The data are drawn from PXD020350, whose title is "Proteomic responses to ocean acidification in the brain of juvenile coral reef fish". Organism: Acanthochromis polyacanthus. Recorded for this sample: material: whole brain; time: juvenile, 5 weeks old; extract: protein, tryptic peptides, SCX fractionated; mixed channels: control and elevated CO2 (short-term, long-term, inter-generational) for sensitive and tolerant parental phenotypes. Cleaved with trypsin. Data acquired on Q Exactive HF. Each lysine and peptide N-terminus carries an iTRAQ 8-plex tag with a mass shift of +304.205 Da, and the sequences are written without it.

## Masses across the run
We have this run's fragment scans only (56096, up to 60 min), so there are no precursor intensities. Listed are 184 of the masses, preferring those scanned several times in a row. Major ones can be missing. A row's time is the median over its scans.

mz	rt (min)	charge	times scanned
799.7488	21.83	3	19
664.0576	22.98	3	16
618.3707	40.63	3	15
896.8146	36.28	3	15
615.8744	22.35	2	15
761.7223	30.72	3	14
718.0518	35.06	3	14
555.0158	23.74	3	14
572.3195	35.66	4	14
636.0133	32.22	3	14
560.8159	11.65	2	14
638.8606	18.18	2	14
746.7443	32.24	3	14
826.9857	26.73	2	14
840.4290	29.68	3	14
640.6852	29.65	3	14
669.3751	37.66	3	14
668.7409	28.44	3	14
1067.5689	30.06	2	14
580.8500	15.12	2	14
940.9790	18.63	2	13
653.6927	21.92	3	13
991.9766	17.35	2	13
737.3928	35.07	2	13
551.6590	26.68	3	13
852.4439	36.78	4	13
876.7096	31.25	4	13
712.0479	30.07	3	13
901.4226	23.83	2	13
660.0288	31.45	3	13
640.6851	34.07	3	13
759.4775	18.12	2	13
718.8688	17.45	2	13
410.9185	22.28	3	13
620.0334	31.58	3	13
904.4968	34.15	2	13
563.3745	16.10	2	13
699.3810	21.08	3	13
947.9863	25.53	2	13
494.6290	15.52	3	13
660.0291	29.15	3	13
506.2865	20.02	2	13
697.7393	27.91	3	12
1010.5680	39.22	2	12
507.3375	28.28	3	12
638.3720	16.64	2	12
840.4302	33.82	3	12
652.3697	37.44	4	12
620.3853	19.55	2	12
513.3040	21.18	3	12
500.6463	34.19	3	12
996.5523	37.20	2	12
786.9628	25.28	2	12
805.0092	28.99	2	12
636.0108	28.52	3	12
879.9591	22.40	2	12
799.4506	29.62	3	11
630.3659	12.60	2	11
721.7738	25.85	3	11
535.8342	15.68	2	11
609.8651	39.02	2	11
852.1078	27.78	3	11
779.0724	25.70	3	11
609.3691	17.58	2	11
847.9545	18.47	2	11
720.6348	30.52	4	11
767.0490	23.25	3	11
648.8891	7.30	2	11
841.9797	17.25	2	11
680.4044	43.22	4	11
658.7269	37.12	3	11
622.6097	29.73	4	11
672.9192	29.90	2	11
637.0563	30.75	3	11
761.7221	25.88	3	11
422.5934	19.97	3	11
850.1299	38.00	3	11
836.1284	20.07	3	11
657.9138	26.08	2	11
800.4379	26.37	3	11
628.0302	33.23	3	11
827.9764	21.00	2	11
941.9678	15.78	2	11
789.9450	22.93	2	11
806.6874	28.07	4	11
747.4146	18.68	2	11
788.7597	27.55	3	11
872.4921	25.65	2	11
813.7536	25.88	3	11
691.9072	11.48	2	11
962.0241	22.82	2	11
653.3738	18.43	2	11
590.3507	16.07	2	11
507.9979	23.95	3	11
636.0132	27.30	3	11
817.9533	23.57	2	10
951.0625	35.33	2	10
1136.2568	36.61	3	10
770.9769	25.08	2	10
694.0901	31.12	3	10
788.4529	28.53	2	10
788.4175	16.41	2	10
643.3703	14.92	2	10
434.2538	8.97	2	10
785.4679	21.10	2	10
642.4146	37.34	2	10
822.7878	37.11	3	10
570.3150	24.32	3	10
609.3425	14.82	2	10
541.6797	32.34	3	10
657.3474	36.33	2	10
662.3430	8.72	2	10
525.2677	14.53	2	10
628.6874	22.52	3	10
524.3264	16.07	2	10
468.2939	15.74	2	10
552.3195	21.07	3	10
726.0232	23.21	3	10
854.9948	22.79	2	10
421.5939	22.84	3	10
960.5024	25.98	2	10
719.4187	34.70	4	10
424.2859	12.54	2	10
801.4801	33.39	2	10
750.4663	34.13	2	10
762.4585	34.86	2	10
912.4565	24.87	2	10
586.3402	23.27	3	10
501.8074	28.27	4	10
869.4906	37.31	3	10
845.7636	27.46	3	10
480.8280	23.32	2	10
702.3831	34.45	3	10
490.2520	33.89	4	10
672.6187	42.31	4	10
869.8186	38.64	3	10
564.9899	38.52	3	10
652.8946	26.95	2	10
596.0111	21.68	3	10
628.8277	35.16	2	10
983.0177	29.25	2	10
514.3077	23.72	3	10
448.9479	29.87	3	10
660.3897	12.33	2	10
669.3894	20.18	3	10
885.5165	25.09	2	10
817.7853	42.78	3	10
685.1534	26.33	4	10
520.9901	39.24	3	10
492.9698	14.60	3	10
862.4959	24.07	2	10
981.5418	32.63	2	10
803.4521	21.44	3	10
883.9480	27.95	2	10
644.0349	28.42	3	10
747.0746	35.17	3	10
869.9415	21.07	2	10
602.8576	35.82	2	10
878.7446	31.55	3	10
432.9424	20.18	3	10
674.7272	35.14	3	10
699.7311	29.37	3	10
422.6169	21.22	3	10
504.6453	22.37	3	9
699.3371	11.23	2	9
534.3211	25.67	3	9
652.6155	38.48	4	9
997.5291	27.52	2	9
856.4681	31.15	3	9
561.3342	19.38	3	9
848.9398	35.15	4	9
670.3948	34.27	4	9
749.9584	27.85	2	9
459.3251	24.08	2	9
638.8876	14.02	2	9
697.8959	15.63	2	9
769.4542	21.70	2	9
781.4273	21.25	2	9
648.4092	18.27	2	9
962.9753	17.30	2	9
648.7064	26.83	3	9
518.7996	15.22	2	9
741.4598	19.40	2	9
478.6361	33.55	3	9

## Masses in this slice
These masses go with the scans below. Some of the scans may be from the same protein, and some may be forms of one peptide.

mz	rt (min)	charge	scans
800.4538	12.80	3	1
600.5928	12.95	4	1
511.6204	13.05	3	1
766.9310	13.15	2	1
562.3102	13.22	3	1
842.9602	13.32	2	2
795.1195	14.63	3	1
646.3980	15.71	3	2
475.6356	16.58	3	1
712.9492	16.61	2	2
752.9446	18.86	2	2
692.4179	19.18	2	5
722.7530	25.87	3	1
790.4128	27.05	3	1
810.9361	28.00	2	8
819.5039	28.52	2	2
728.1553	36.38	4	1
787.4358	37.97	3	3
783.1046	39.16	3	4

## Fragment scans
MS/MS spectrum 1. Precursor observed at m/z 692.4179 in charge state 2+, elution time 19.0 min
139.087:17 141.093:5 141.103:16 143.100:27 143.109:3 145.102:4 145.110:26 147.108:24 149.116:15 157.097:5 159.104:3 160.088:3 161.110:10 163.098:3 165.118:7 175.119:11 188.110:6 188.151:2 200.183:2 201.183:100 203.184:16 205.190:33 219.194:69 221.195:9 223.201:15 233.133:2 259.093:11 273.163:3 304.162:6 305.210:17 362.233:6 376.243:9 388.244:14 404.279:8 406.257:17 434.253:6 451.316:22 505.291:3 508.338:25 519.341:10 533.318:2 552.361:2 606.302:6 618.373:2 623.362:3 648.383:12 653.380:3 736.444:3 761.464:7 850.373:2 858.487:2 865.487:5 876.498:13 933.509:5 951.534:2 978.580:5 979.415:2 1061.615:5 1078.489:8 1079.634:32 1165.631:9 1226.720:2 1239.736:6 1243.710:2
Candidates, best first:
1. TIELDGK	0.99
Source protein: RAB1A, member RAS oncogene family b (A0A3Q1G4W5)
Ions assigned: 305.210 is cleaved tag; 406.257 is b1; 451.316 is y1; 508.338 is y2; 519.341 is b2; 623.362 is y3; 648.383 is b3; 736.444 is y4; 761.464 is b4; 858.487 is b5-18; 865.487 is y5; 876.498 is b5; 933.509 is b6; 978.580 is y6

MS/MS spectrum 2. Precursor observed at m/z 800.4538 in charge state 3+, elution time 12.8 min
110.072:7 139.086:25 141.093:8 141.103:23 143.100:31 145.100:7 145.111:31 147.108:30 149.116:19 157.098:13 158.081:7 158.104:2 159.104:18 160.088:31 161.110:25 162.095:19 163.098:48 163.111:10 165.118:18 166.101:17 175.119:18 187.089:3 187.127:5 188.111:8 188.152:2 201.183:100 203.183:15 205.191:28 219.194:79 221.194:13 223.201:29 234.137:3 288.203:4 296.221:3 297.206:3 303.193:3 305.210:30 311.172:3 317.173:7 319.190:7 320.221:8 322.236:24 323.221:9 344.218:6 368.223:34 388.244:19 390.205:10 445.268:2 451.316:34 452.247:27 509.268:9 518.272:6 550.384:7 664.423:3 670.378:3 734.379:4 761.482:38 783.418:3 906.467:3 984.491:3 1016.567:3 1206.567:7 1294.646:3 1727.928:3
Candidates, best first:
1. M(ox)GPGATAGGGEKPNVK	0.90
Source protein: RAB1A, member RAS oncogene family b (A0A3Q1G4W5)
Ions assigned: 305.210 is cleaved tag; 445.268 is b2-64; 451.316 is y1; 452.247 is b1; 509.268 is b2; 550.384 is y2; 664.423 is y3; 670.378 is b5-64; 734.379 is b5; 761.482 is y4; 906.467 is b7; 1206.567 is b11

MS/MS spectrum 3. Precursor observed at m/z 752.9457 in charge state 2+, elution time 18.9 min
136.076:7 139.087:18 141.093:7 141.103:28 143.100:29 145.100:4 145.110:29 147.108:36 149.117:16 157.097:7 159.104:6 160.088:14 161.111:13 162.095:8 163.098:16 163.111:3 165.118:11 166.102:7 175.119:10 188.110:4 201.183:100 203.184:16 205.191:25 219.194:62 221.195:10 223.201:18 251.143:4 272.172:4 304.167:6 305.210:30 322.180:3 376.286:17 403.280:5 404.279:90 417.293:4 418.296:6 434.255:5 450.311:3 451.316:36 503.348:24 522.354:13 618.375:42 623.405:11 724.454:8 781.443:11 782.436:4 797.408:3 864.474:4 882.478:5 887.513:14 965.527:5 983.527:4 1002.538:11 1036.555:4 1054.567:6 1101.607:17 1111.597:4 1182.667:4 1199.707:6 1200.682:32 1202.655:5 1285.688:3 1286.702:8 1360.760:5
Candidates, best first:
1. VVDYTTAK	0.99
Source protein: RAB1A, member RAS oncogene family b (A0A3Q1G4W5)
Ions assigned: 136.076 is immonium Y; 305.210 is cleaved tag; 376.286 is a1; 404.279 is b1; 451.316 is y1; 503.348 is b2; 522.354 is y2; 618.375 is b3; 623.405 is y3; 724.454 is y4; 781.443 is b4; 864.474 is b5-18; 882.478 is b5; 887.513 is y5; 965.527 is b6-18; 983.527 is b6; 1002.538 is y6; 1036.555 is b7-18; 1054.567 is b7; 1101.607 is y7

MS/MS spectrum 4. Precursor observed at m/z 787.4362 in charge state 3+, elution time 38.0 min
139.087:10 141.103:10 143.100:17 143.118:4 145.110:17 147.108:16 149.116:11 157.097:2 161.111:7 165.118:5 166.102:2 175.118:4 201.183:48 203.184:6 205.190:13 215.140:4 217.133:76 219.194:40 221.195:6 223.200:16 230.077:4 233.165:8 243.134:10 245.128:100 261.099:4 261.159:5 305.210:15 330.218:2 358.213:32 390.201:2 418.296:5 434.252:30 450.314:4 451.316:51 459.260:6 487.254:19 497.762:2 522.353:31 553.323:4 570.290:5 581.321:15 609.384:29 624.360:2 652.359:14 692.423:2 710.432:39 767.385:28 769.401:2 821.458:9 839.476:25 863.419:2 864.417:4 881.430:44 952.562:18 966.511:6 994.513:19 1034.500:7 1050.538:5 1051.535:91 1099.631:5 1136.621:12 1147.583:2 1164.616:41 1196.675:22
Candidates, best first:
1. EFADNLGIPFLETSAK	0.99
Source protein: a variant or close relative of RAB1A, member RAS oncogene family b (A0A3Q1G4W5)
Ions assigned: 215.140 is int(LE-28); 217.133 is int(PF-28); 230.077 is int(DN); 233.165 is int(FL-28); 243.134 is int(LE); 245.128 is int(PF); 261.159 is int(FL); 305.210 is cleaved tag; 358.213 is int(IPF); 390.201 is int(FLE); 434.252 is b1; 451.316 is y1; 487.254 is int(PFLE); 522.353 is y2; 553.323 is a2; 581.321 is b2; 609.384 is y3; 624.360 is a3; 652.359 is b3; 692.423 is y4-18; 710.432 is y4; 767.385 is b4; 821.458 is y5-18; 839.476 is y5; 863.419 is b5-18; 881.430 is b5; 952.562 is y6; 966.511 is a6; 994.513 is b6; 1034.500 is b7-17; 1051.535 is b7; 1099.631 is y7; 1136.621 is a8; 1147.583 is b8-17; 1164.616 is b8; 1196.675 is y8

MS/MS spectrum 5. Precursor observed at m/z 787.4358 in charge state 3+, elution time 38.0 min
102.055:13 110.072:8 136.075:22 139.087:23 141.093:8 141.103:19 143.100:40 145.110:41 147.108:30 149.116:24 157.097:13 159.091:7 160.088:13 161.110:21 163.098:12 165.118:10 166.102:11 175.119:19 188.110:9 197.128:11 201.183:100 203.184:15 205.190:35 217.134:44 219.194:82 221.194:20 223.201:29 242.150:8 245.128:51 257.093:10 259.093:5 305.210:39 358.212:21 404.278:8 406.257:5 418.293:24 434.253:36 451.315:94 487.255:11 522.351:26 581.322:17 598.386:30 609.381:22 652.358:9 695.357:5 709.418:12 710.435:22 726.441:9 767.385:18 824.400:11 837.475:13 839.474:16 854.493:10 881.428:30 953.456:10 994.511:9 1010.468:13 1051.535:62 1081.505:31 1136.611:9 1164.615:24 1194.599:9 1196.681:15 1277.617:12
The same precursor as scan 4 and at about the same time. Recurring here: that scan's b7, b8, y1, y2, y3, y4, y5 and y8.
Candidates, best first:
1. EFADNLGIPFLETSAK	0.99
Source protein: a variant or close relative of RAB1A, member RAS oncogene family b (A0A3Q1G4W5)
Ions assigned: 102.055 is immonium E; 305.210 is cleaved tag; 358.212 is int(IPF); 406.257 is a1; 434.253 is b1; 451.315 is y1; 487.255 is int(PFLE); 522.351 is y2; 581.322 is b2; 609.381 is y3; 652.358 is b3; 710.435 is y4; 767.385 is b4; 839.474 is y5; 881.428 is b5; 994.511 is b6; 1051.535 is b7; 1164.615 is b8; 1196.681 is y8

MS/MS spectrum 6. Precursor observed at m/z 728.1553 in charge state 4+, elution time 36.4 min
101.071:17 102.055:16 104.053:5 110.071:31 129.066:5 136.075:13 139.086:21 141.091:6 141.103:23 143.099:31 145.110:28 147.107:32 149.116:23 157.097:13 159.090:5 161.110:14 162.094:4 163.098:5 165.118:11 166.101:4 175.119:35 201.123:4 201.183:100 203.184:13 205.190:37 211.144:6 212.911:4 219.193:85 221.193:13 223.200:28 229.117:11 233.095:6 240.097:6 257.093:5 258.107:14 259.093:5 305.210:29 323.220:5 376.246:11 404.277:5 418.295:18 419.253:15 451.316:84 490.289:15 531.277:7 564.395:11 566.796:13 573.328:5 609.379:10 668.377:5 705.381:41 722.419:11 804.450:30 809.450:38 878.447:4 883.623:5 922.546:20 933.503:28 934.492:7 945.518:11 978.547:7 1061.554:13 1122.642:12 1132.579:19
Candidates, best first:
1. NATNVEQAFMTMAAEIKK	0.99
Source protein: RAB1A, member RAS oncogene family b (A0A3Q1G4W5)
Ions assigned: 101.071 is immonium Q; 102.055 is immonium E; 104.053 is immonium M; 305.210 is cleaved tag; 419.253 is b1; 451.316 is y1; 490.289 is b2; 573.328 is b3-18; 705.381 is b4; 804.450 is b5; 883.623 is y2; 933.503 is b6; 1061.554 is b7; 1132.579 is b8

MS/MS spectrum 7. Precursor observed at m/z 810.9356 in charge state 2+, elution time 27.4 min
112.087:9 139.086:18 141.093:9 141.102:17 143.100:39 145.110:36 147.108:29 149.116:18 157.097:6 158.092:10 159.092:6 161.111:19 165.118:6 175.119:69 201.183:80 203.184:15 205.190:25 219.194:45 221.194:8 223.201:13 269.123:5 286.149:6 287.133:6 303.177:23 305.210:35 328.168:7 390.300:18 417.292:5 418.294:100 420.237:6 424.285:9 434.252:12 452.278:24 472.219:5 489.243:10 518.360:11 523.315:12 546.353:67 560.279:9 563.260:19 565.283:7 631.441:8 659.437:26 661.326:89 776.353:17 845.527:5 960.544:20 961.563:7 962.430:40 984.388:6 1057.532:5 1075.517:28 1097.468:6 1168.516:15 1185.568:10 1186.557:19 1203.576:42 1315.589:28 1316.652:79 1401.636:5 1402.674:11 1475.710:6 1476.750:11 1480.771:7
Candidates, best first:
1. LQIWDTAGQER	0.65
2. LQLWDTAGQER	0.25
3. IQLWDTAGQER	0.05
The sequence fits with Ile and with Leu.
Source protein: RAB1A, member RAS oncogene family b (A0A3Q1G4W5)
Ions assigned (best match): 112.087 is immonium R-17; 158.092 is y1-17; 159.092 is immonium W; 175.119 is y1; 286.149 is y2-18; 287.133 is y2-17; 305.210 is cleaved tag; 390.300 is a1; 418.294 is b1; 472.219 is y4-17; 489.243 is y4; 518.360 is a2; 546.353 is b2; 560.279 is y5; 631.441 is a3; 659.437 is b3; 661.326 is y6; 776.353 is y7; 845.527 is b4; 960.544 is b5; 962.430 is y8; 1075.517 is y9; 1185.568 is y10-18; 1186.557 is y10-17; 1203.576 is y10

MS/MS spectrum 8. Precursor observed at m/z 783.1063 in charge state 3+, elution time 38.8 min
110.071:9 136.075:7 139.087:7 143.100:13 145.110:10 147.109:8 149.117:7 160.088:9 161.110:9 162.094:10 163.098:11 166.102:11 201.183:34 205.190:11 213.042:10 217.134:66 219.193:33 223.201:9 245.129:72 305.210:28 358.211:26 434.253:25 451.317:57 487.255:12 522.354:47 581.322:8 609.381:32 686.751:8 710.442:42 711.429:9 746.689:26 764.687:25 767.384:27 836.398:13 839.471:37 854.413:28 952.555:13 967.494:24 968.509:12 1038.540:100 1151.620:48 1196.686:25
Candidates, best first:
1. EFADSLAIPFLETSAK	0.99
Source protein: a variant or close relative of RAB1A, member RAS oncogene family b (A0A3Q1G4W5)
Ions assigned: 217.134 is int(PF-28); 245.129 is int(PF); 305.210 is cleaved tag; 358.211 is int(IPF); 434.253 is b1; 451.317 is y1; 487.255 is int(PFLE); 522.354 is y2; 581.322 is b2; 609.381 is y3; 710.442 is y4; 767.384 is b4; 836.398 is b5-18; 839.471 is y5; 854.413 is b5; 952.555 is y6; 967.494 is b6; 1038.540 is b7; 1151.620 is b8; 1196.686 is y8

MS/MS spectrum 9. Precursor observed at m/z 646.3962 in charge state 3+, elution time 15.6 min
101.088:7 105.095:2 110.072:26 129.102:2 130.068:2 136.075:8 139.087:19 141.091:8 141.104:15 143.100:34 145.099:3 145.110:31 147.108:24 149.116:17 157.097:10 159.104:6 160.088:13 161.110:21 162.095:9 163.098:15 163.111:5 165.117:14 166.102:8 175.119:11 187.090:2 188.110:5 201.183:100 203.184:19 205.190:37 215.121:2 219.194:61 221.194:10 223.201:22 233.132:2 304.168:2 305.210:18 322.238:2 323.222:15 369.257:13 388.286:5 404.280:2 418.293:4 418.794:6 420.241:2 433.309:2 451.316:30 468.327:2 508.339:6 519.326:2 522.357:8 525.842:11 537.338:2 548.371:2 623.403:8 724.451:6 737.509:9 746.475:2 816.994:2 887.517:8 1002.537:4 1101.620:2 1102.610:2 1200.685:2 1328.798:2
Compared with scan 3, the neutral mass is about 432.29 Da heavier. The peaks in common include scan 3's y1, y2, y3, y4, y5, y6 and y7.
Candidates, best first:
1. KVVDYTTAK	0.99
Source protein: RAB1A, member RAS oncogene family b (A0A3Q1G4W5)
Ions assigned: 136.075 is immonium Y; 369.257 is b1^2; 418.794 is b2^2; 433.309 is y1-18; 451.316 is y1; 468.327 is b3^2; 522.357 is y2; 525.842 is b4^2; 623.403 is y3; 724.451 is y4; 737.509 is b1; 887.517 is y5; 1002.537 is y6; 1101.620 is y7; 1200.685 is y8

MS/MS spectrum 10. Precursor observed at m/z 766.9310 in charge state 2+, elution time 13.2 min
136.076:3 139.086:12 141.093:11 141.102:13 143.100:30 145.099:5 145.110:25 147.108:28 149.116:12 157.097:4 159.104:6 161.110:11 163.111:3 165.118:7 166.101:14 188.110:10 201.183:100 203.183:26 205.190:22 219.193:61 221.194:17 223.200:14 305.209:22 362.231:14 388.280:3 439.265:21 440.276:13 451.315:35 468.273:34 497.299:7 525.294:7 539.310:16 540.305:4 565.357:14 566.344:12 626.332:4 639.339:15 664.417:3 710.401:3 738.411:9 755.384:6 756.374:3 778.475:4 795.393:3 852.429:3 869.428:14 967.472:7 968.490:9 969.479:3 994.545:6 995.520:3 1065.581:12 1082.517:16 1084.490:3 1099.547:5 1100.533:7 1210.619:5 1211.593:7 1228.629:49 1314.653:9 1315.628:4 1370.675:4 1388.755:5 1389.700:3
Candidates, best first:
1. YASENVNK	0.99
Source protein: RAB1A, member RAS oncogene family b (A0A3Q1G4W5)
Ions assigned: 136.076 is immonium Y; 305.209 is cleaved tag; 440.276 is a1; 451.315 is y1; 468.273 is b1; 539.310 is b2; 565.357 is y2; 664.417 is y3; 755.384 is b4; 778.475 is y4; 869.428 is b5; 968.490 is b6; 994.545 is y6; 1065.581 is y7

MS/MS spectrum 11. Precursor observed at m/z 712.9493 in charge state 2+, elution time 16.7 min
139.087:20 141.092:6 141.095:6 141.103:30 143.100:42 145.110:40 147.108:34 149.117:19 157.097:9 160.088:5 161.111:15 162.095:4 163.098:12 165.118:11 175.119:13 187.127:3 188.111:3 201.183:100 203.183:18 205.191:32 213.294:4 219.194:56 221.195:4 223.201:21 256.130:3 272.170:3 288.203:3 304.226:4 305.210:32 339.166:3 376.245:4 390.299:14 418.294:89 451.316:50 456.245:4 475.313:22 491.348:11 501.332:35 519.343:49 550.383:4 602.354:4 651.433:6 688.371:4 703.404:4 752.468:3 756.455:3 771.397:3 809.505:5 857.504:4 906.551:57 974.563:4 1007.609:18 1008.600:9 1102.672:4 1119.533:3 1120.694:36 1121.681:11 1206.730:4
Candidates, best first:
1. LTPGTTVK	0.99
Source protein: RAB1A, member RAS oncogene family b (A0A3Q1G4W5)
Ions assigned: 305.210 is cleaved tag; 390.299 is a1; 418.294 is b1; 451.316 is y1; 456.245 is int(PGTTV); 491.348 is a2; 501.332 is b2-18; 519.343 is b2; 550.383 is y2; 651.433 is y3; 752.468 is y4; 756.455 is b5-18; 809.505 is y5; 857.504 is b6-18; 906.551 is y6; 974.563 is b7; 1007.609 is y7

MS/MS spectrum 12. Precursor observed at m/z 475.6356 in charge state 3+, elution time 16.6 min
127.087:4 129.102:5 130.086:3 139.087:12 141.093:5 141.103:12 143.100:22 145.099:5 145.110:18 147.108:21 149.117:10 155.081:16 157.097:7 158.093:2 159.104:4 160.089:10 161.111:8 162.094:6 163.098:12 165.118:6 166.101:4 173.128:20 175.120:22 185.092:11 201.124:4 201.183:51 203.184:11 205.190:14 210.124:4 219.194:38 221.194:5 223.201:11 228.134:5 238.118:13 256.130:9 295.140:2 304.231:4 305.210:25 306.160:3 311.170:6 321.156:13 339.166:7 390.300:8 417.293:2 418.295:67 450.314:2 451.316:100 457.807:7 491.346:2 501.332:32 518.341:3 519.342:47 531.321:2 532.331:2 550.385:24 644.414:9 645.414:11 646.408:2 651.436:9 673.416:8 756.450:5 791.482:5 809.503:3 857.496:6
Same neutral mass as scan 11, in a different charge state and at about the same time. Recurring here: that scan's b1, b2, y1, y2, y3 and y5.
Candidates, best first:
1. LTPGTTVK	0.99
Source protein: RAB1A, member RAS oncogene family b (A0A3Q1G4W5)
Ions assigned: 238.118 is int(TPG-18); 256.130 is int(TPG); 305.210 is cleaved tag; 390.300 is a1; 418.295 is b1; 451.316 is y1; 491.346 is a2; 501.332 is b2-18; 519.342 is b2; 550.385 is y2; 651.436 is y3; 673.416 is b4; 756.450 is b5-18; 809.503 is y5; 857.496 is b6-18

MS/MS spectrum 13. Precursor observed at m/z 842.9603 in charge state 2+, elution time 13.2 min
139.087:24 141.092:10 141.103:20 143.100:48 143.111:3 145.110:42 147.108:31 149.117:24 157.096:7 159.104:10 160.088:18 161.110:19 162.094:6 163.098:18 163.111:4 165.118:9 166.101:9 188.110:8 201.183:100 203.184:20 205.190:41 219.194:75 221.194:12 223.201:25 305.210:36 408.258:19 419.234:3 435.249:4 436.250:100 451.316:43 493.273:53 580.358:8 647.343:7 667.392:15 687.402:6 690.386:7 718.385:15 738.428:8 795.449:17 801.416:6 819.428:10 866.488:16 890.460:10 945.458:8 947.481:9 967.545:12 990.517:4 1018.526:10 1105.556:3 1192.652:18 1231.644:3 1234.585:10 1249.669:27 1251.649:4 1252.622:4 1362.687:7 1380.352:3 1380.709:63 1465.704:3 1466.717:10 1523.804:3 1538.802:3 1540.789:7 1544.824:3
Candidates, best first:
1. MGPGATAGASEK	0.99
Source protein: a variant or close relative of RAB1A, member RAS oncogene family b (A0A3Q1G4W5)
Ions assigned: 305.210 is cleaved tag; 408.258 is a1; 436.250 is b1; 451.316 is y1; 493.273 is b2; 580.358 is y2; 647.343 is b4; 667.392 is y3; 690.386 is a5; 718.385 is b5; 738.428 is y4; 795.449 is y5; 801.416 is b6-18; 819.428 is b6; 866.488 is y6; 890.460 is b7; 947.481 is b8; 967.545 is y7; 1018.526 is b9; 1105.556 is b10; 1192.652 is y10; 1231.644 is y11-18; 1234.585 is b11; 1249.669 is y11

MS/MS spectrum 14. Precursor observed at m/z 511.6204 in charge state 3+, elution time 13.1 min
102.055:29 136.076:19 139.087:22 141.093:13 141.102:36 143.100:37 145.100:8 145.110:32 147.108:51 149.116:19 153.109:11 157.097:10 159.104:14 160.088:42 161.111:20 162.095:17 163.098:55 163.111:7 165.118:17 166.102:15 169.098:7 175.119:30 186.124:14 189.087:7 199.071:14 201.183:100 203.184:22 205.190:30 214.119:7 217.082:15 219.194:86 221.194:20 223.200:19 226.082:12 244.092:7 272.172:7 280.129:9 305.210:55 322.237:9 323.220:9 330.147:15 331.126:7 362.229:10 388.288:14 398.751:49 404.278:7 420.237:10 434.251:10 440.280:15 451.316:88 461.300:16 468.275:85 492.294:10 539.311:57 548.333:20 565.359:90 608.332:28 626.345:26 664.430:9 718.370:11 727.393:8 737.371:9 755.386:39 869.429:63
Same neutral mass as scan 10, at another charge and at about the same time. Shared peaks include that scan's b1, b2, b4, b5, y1, y2 and y3.
Candidates, best first:
1. YASENVNK	0.99
Source protein: RAB1A, member RAS oncogene family b (A0A3Q1G4W5)
Ions assigned: 102.055 is immonium E; 136.076 is immonium Y; 305.210 is cleaved tag; 331.126 is int(SEN); 440.280 is a1; 451.316 is y1; 468.275 is b1; 539.311 is b2; 548.333 is y2-17; 565.359 is y2; 608.332 is b3-18; 626.345 is b3; 664.430 is y3; 727.393 is a4; 737.371 is b4-18; 755.386 is b4; 869.429 is b5

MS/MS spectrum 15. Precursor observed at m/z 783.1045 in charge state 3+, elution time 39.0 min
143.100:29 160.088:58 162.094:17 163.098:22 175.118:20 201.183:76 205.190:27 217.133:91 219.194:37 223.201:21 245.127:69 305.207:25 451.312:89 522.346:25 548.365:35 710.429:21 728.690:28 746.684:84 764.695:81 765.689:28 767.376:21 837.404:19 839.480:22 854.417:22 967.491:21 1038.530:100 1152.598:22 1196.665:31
Same precursor as scan 8 and at about the same time. Shared peaks include that scan's b5, b6, b7, y1, y2, y4, y5 and y8.
Candidates, best first:
1. EFADSLAIPFLETSAK	0.99
Source protein: a variant or close relative of RAB1A, member RAS oncogene family b (A0A3Q1G4W5)
Ions assigned: 305.207 is cleaved tag; 451.312 is y1; 522.346 is y2; 710.429 is y4; 767.376 is b4; 839.480 is y5; 854.417 is b5; 967.491 is b6; 1038.530 is b7; 1196.665 is y8

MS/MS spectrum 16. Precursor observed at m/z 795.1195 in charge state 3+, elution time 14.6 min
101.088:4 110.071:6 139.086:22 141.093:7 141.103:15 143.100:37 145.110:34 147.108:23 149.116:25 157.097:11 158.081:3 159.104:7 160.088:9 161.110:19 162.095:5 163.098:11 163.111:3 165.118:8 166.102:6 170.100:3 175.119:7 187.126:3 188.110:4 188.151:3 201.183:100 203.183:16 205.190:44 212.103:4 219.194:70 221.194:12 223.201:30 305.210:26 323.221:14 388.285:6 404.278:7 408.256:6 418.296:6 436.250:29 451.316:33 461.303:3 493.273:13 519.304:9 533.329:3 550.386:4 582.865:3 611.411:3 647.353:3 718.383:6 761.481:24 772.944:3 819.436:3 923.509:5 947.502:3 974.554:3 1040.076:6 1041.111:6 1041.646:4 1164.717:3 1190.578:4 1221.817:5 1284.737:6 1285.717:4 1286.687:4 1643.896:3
Against scan 2, the neutral mass is about 16.00 Da lighter. Recurring here: scan 2's y1, y2 and y4. Shifted by that mass: that scan's b1 to 436.250, b2 to 493.273, b5 to 718.383, b11 to 1190.578.
Candidates, best first:
1. MGPGATAGGGEKPNVK	0.99
Source protein: RAB1A, member RAS oncogene family b (A0A3Q1G4W5)
Ions assigned: 305.210 is cleaved tag; 408.256 is a1; 436.250 is b1; 451.316 is y1; 493.273 is b2; 550.386 is y2; 647.353 is b4; 718.383 is b5; 761.481 is y4; 819.436 is b6; 947.502 is b8; 974.554 is y15^2; 1190.578 is b11

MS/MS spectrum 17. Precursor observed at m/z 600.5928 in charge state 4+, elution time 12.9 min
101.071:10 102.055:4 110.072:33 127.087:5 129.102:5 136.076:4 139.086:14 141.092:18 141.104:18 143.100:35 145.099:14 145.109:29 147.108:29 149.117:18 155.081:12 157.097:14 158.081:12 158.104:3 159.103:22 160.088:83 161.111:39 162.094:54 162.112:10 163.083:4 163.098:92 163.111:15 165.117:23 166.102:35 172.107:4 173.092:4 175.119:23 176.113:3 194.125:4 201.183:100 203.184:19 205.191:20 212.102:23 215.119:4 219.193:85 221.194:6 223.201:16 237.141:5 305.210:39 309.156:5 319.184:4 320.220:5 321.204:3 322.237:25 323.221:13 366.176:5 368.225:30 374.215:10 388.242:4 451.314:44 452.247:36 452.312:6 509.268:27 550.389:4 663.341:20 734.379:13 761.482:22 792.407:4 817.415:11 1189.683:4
Same neutral mass as scan 2, in a different charge state and at about the same time. Recurring here: scan 2's b1, b2, b5, y1, y2 and y4.
Candidates, best first:
1. M(ox)GPGATAGGGEKPNVK	0.90
Source protein: RAB1A, member RAS oncogene family b (A0A3Q1G4W5)
Ions assigned: 102.055 is immonium E; 305.210 is cleaved tag; 451.314 is y1; 452.247 is b1; 509.268 is b2; 550.389 is y2; 663.341 is b4; 734.379 is b5; 761.482 is y4; 817.415 is b6-18

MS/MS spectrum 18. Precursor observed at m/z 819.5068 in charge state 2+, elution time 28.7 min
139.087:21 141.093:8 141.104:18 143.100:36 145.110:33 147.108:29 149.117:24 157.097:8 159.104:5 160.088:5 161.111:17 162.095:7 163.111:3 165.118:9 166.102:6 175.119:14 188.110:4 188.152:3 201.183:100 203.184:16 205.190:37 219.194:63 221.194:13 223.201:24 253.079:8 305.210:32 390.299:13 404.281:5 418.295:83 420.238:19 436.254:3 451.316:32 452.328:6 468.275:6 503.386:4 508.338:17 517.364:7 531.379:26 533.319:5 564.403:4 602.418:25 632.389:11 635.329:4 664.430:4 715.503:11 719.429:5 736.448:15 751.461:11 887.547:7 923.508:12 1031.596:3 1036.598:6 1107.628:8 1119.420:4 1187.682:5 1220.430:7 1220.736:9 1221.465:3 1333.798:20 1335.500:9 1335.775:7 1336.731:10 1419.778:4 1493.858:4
Candidates, best first:
1. LLALGDSGVGK	0.99
Source protein: a variant or close relative of RAB1A, member RAS oncogene family b (A0A3Q1G4W5)
Ions assigned: 305.210 is cleaved tag; 390.299 is a1; 418.295 is b1; 451.316 is y1; 503.386 is a2; 508.338 is y2; 531.379 is b2; 602.418 is b3; 664.430 is y4; 715.503 is b4; 751.461 is y5; 887.547 is b6; 923.508 is y7; 1031.596 is b8; 1036.598 is y8; 1107.628 is y9; 1187.682 is b10

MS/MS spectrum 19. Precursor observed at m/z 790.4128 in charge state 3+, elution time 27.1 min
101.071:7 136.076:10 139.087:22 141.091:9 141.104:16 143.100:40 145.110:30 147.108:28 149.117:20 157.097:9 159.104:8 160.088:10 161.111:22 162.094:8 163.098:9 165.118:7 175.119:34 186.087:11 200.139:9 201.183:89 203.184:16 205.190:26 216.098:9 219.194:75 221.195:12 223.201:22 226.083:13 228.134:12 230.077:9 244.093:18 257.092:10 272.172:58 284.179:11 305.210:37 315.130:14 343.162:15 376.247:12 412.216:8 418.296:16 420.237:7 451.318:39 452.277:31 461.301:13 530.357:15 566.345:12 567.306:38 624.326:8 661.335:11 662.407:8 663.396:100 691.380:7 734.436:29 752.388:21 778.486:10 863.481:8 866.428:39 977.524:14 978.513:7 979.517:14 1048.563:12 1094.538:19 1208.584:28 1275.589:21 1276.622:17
Candidates, best first:
1. FDGQNLDNLANEAPKD	0.99
Source protein: Spermidine/spermine N1-acetyltransferase family member 2b (A0A3Q1GW58)
Ions assigned: 101.071 is immonium Q; 305.210 is cleaved tag; 315.130 is int(ANE); 343.162 is int(NLD); 452.277 is b1; 566.345 is y2; 567.306 is b2; 624.326 is b3; 663.396 is y3; 734.436 is y4; 752.388 is b4; 863.481 is y5; 866.428 is b5; 977.524 is y6; 979.517 is b6; 1048.563 is y7; 1094.538 is b7; 1208.584 is b8

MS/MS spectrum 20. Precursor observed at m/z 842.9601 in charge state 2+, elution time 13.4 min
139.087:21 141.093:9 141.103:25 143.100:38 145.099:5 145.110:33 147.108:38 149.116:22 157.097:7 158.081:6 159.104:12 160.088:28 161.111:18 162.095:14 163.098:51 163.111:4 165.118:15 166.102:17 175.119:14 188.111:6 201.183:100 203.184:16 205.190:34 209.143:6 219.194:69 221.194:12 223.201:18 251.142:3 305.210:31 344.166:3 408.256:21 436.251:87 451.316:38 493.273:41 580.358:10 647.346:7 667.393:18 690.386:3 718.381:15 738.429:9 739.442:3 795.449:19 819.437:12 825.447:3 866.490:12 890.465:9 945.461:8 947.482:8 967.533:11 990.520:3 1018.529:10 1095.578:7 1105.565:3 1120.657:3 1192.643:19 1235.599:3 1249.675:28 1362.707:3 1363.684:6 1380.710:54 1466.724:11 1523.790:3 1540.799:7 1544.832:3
The same precursor as scan 13 and at about the same time. Recurring here: that scan's y2, y3, y4, y5, y6, y7, y10 and y11.
Candidates, best first:
1. MGPGATAGASEK	0.99
Source protein: a variant or close relative of RAB1A, member RAS oncogene family b (A0A3Q1G4W5)
Ions assigned: 305.210 is cleaved tag; 408.256 is a1; 436.251 is b1; 451.316 is y1; 493.273 is b2; 580.358 is y2; 647.346 is b4; 667.393 is y3; 690.386 is a5; 718.381 is b5; 738.429 is y4; 795.449 is y5; 819.437 is b6; 866.490 is y6; 890.465 is b7; 947.482 is b8; 967.533 is y7; 1018.529 is b9; 1095.578 is y9; 1105.565 is b10; 1192.643 is y10; 1249.675 is y11

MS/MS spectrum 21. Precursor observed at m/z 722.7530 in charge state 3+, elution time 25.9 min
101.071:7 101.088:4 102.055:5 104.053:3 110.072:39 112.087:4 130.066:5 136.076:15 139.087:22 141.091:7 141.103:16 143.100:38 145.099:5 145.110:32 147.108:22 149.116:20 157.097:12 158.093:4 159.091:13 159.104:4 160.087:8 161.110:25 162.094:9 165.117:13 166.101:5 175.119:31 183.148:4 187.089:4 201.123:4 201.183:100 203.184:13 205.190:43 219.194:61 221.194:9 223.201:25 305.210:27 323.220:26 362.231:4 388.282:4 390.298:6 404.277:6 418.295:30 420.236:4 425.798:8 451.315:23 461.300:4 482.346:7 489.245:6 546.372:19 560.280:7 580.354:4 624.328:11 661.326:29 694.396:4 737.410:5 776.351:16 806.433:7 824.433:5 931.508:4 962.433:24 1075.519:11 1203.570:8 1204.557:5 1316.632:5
Candidates, best first:
1. IKLQIWDTAGQER	0.65
2. IKLQLWDTAGQER	0.25
3. IKIQLWDTAGQER	0.05
The sequence fits with Ile and with Leu.
Source protein: RAB1A, member RAS oncogene family b (A0A3Q1G4W5)
Ions assigned (best match): 101.071 is immonium Q; 102.055 is immonium E; 112.087 is immonium R-17; 158.093 is y1-17; 159.091 is immonium W; 175.119 is y1; 305.210 is cleaved tag; 390.298 is a1; 418.295 is b1; 425.798 is b2^2; 482.346 is b3^2; 489.245 is y4; 546.372 is b4^2; 560.280 is y5; 661.326 is y6; 776.351 is y7; 962.433 is y8; 1075.519 is y9; 1203.570 is y10

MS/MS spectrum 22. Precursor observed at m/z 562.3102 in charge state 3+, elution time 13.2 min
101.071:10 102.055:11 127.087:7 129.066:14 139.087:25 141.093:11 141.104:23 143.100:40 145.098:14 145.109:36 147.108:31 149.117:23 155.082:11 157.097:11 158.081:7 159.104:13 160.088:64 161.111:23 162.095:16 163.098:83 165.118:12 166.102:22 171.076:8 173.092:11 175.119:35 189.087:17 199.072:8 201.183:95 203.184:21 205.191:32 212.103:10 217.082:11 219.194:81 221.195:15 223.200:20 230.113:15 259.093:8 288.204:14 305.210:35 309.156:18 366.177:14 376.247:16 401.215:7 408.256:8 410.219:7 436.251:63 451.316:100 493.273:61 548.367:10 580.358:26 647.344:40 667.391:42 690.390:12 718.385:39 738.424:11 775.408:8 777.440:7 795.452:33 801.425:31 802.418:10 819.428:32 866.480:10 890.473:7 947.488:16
The same neutral mass as scan 13, in a different charge state and at about the same time. The peaks in common include scan 13's b7, b8, y1, y2, y3, y4, y5 and y6.
Candidates, best first:
1. MGPGATAGASEK	0.99
Source protein: a variant or close relative of RAB1A, member RAS oncogene family b (A0A3Q1G4W5)
Ions assigned: 102.055 is immonium E; 212.103 is int(GPG); 230.113 is int(GAT); 305.210 is cleaved tag; 408.256 is a1; 436.251 is b1; 451.316 is y1; 493.273 is b2; 580.358 is y2; 647.344 is b4; 667.391 is y3; 690.390 is a5; 718.385 is b5; 738.424 is y4; 777.440 is y5-18; 795.452 is y5; 801.425 is b6-18; 819.428 is b6; 866.480 is y6; 890.473 is b7; 947.488 is b8

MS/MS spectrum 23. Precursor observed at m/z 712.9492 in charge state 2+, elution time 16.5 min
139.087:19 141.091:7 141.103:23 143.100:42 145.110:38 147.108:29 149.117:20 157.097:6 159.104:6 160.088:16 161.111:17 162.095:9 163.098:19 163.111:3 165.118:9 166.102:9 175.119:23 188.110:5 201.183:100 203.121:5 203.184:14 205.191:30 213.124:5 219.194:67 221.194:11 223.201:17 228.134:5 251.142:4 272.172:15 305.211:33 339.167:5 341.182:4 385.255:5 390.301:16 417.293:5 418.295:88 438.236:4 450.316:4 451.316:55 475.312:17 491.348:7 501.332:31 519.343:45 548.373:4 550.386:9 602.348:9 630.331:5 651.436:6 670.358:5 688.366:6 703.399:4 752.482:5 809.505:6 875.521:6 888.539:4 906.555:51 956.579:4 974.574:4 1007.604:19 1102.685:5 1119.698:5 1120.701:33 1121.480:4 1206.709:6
The same precursor as scan 11 and at about the same time. Shared peaks include that scan's b7, y1, y2, y3, y4, y5, y6 and y7.
Candidates, best first:
1. LTPGTTVK	0.99
Source protein: RAB1A, member RAS oncogene family b (A0A3Q1G4W5)
Ions assigned: 305.211 is cleaved tag; 390.301 is a1; 418.295 is b1; 451.316 is y1; 491.348 is a2; 501.332 is b2-18; 519.343 is b2; 550.386 is y2; 651.436 is y3; 752.482 is y4; 809.505 is y5; 875.521 is b6; 888.539 is y6-18; 906.555 is y6; 956.579 is b7-18; 974.574 is b7; 1007.604 is y7

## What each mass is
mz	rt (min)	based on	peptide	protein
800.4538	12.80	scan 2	M(ox)GPGATAGGGEKPNVK	RAB1A, member RAS oncogene family b (A0A3Q1G4W5)
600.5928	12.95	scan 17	M(ox)GPGATAGGGEKPNVK	RAB1A, member RAS oncogene family b (A0A3Q1G4W5)
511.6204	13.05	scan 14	YASENVNK	RAB1A, member RAS oncogene family b (A0A3Q1G4W5)
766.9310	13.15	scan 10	YASENVNK	RAB1A, member RAS oncogene family b (A0A3Q1G4W5)
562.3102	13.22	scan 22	MGPGATAGASEK	a variant or close relative of RAB1A, member RAS oncogene family b (A0A3Q1G4W5)
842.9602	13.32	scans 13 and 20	MGPGATAGASEK	a variant or close relative of RAB1A, member RAS oncogene family b (A0A3Q1G4W5)
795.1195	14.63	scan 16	MGPGATAGGGEKPNVK	RAB1A, member RAS oncogene family b (A0A3Q1G4W5)
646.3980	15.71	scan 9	KVVDYTTAK	RAB1A, member RAS oncogene family b (A0A3Q1G4W5)
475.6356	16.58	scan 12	LTPGTTVK	RAB1A, member RAS oncogene family b (A0A3Q1G4W5)
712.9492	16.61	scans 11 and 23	LTPGTTVK	RAB1A, member RAS oncogene family b (A0A3Q1G4W5)
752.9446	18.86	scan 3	VVDYTTAK	RAB1A, member RAS oncogene family b (A0A3Q1G4W5)
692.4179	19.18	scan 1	TIELDGK	RAB1A, member RAS oncogene family b (A0A3Q1G4W5)
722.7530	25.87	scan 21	IKLQIWDTAGQER (I or L uncertain)	RAB1A, member RAS oncogene family b (A0A3Q1G4W5)
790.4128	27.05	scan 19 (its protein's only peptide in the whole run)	FDGQNLDNLANEAPKD	Spermidine/spermine N1-acetyltransferase family member 2b (A0A3Q1GW58) (rests on one peptide)
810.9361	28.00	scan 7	LQIWDTAGQER (I or L uncertain)	RAB1A, member RAS oncogene family b (A0A3Q1G4W5)
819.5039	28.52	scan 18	LLALGDSGVGK	a variant or close relative of RAB1A, member RAS oncogene family b (A0A3Q1G4W5)
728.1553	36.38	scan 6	NATNVEQAFMTMAAEIKK	RAB1A, member RAS oncogene family b (A0A3Q1G4W5)
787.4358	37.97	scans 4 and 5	EFADNLGIPFLETSAK	a variant or close relative of RAB1A, member RAS oncogene family b (A0A3Q1G4W5)
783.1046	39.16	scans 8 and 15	EFADSLAIPFLETSAK	a variant or close relative of RAB1A, member RAS oncogene family b (A0A3Q1G4W5)

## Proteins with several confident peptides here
- Scans 1, 2, 3, 4, 5, 6, 7, 8, 9, 10, 11, 12, 13, 14, 15, 16, 17, 18, 20, 21, 22 and 23: 13 peptides of RAB1A, member RAS oncogene family b (A0A3Q1G4W5) or of its close relatives.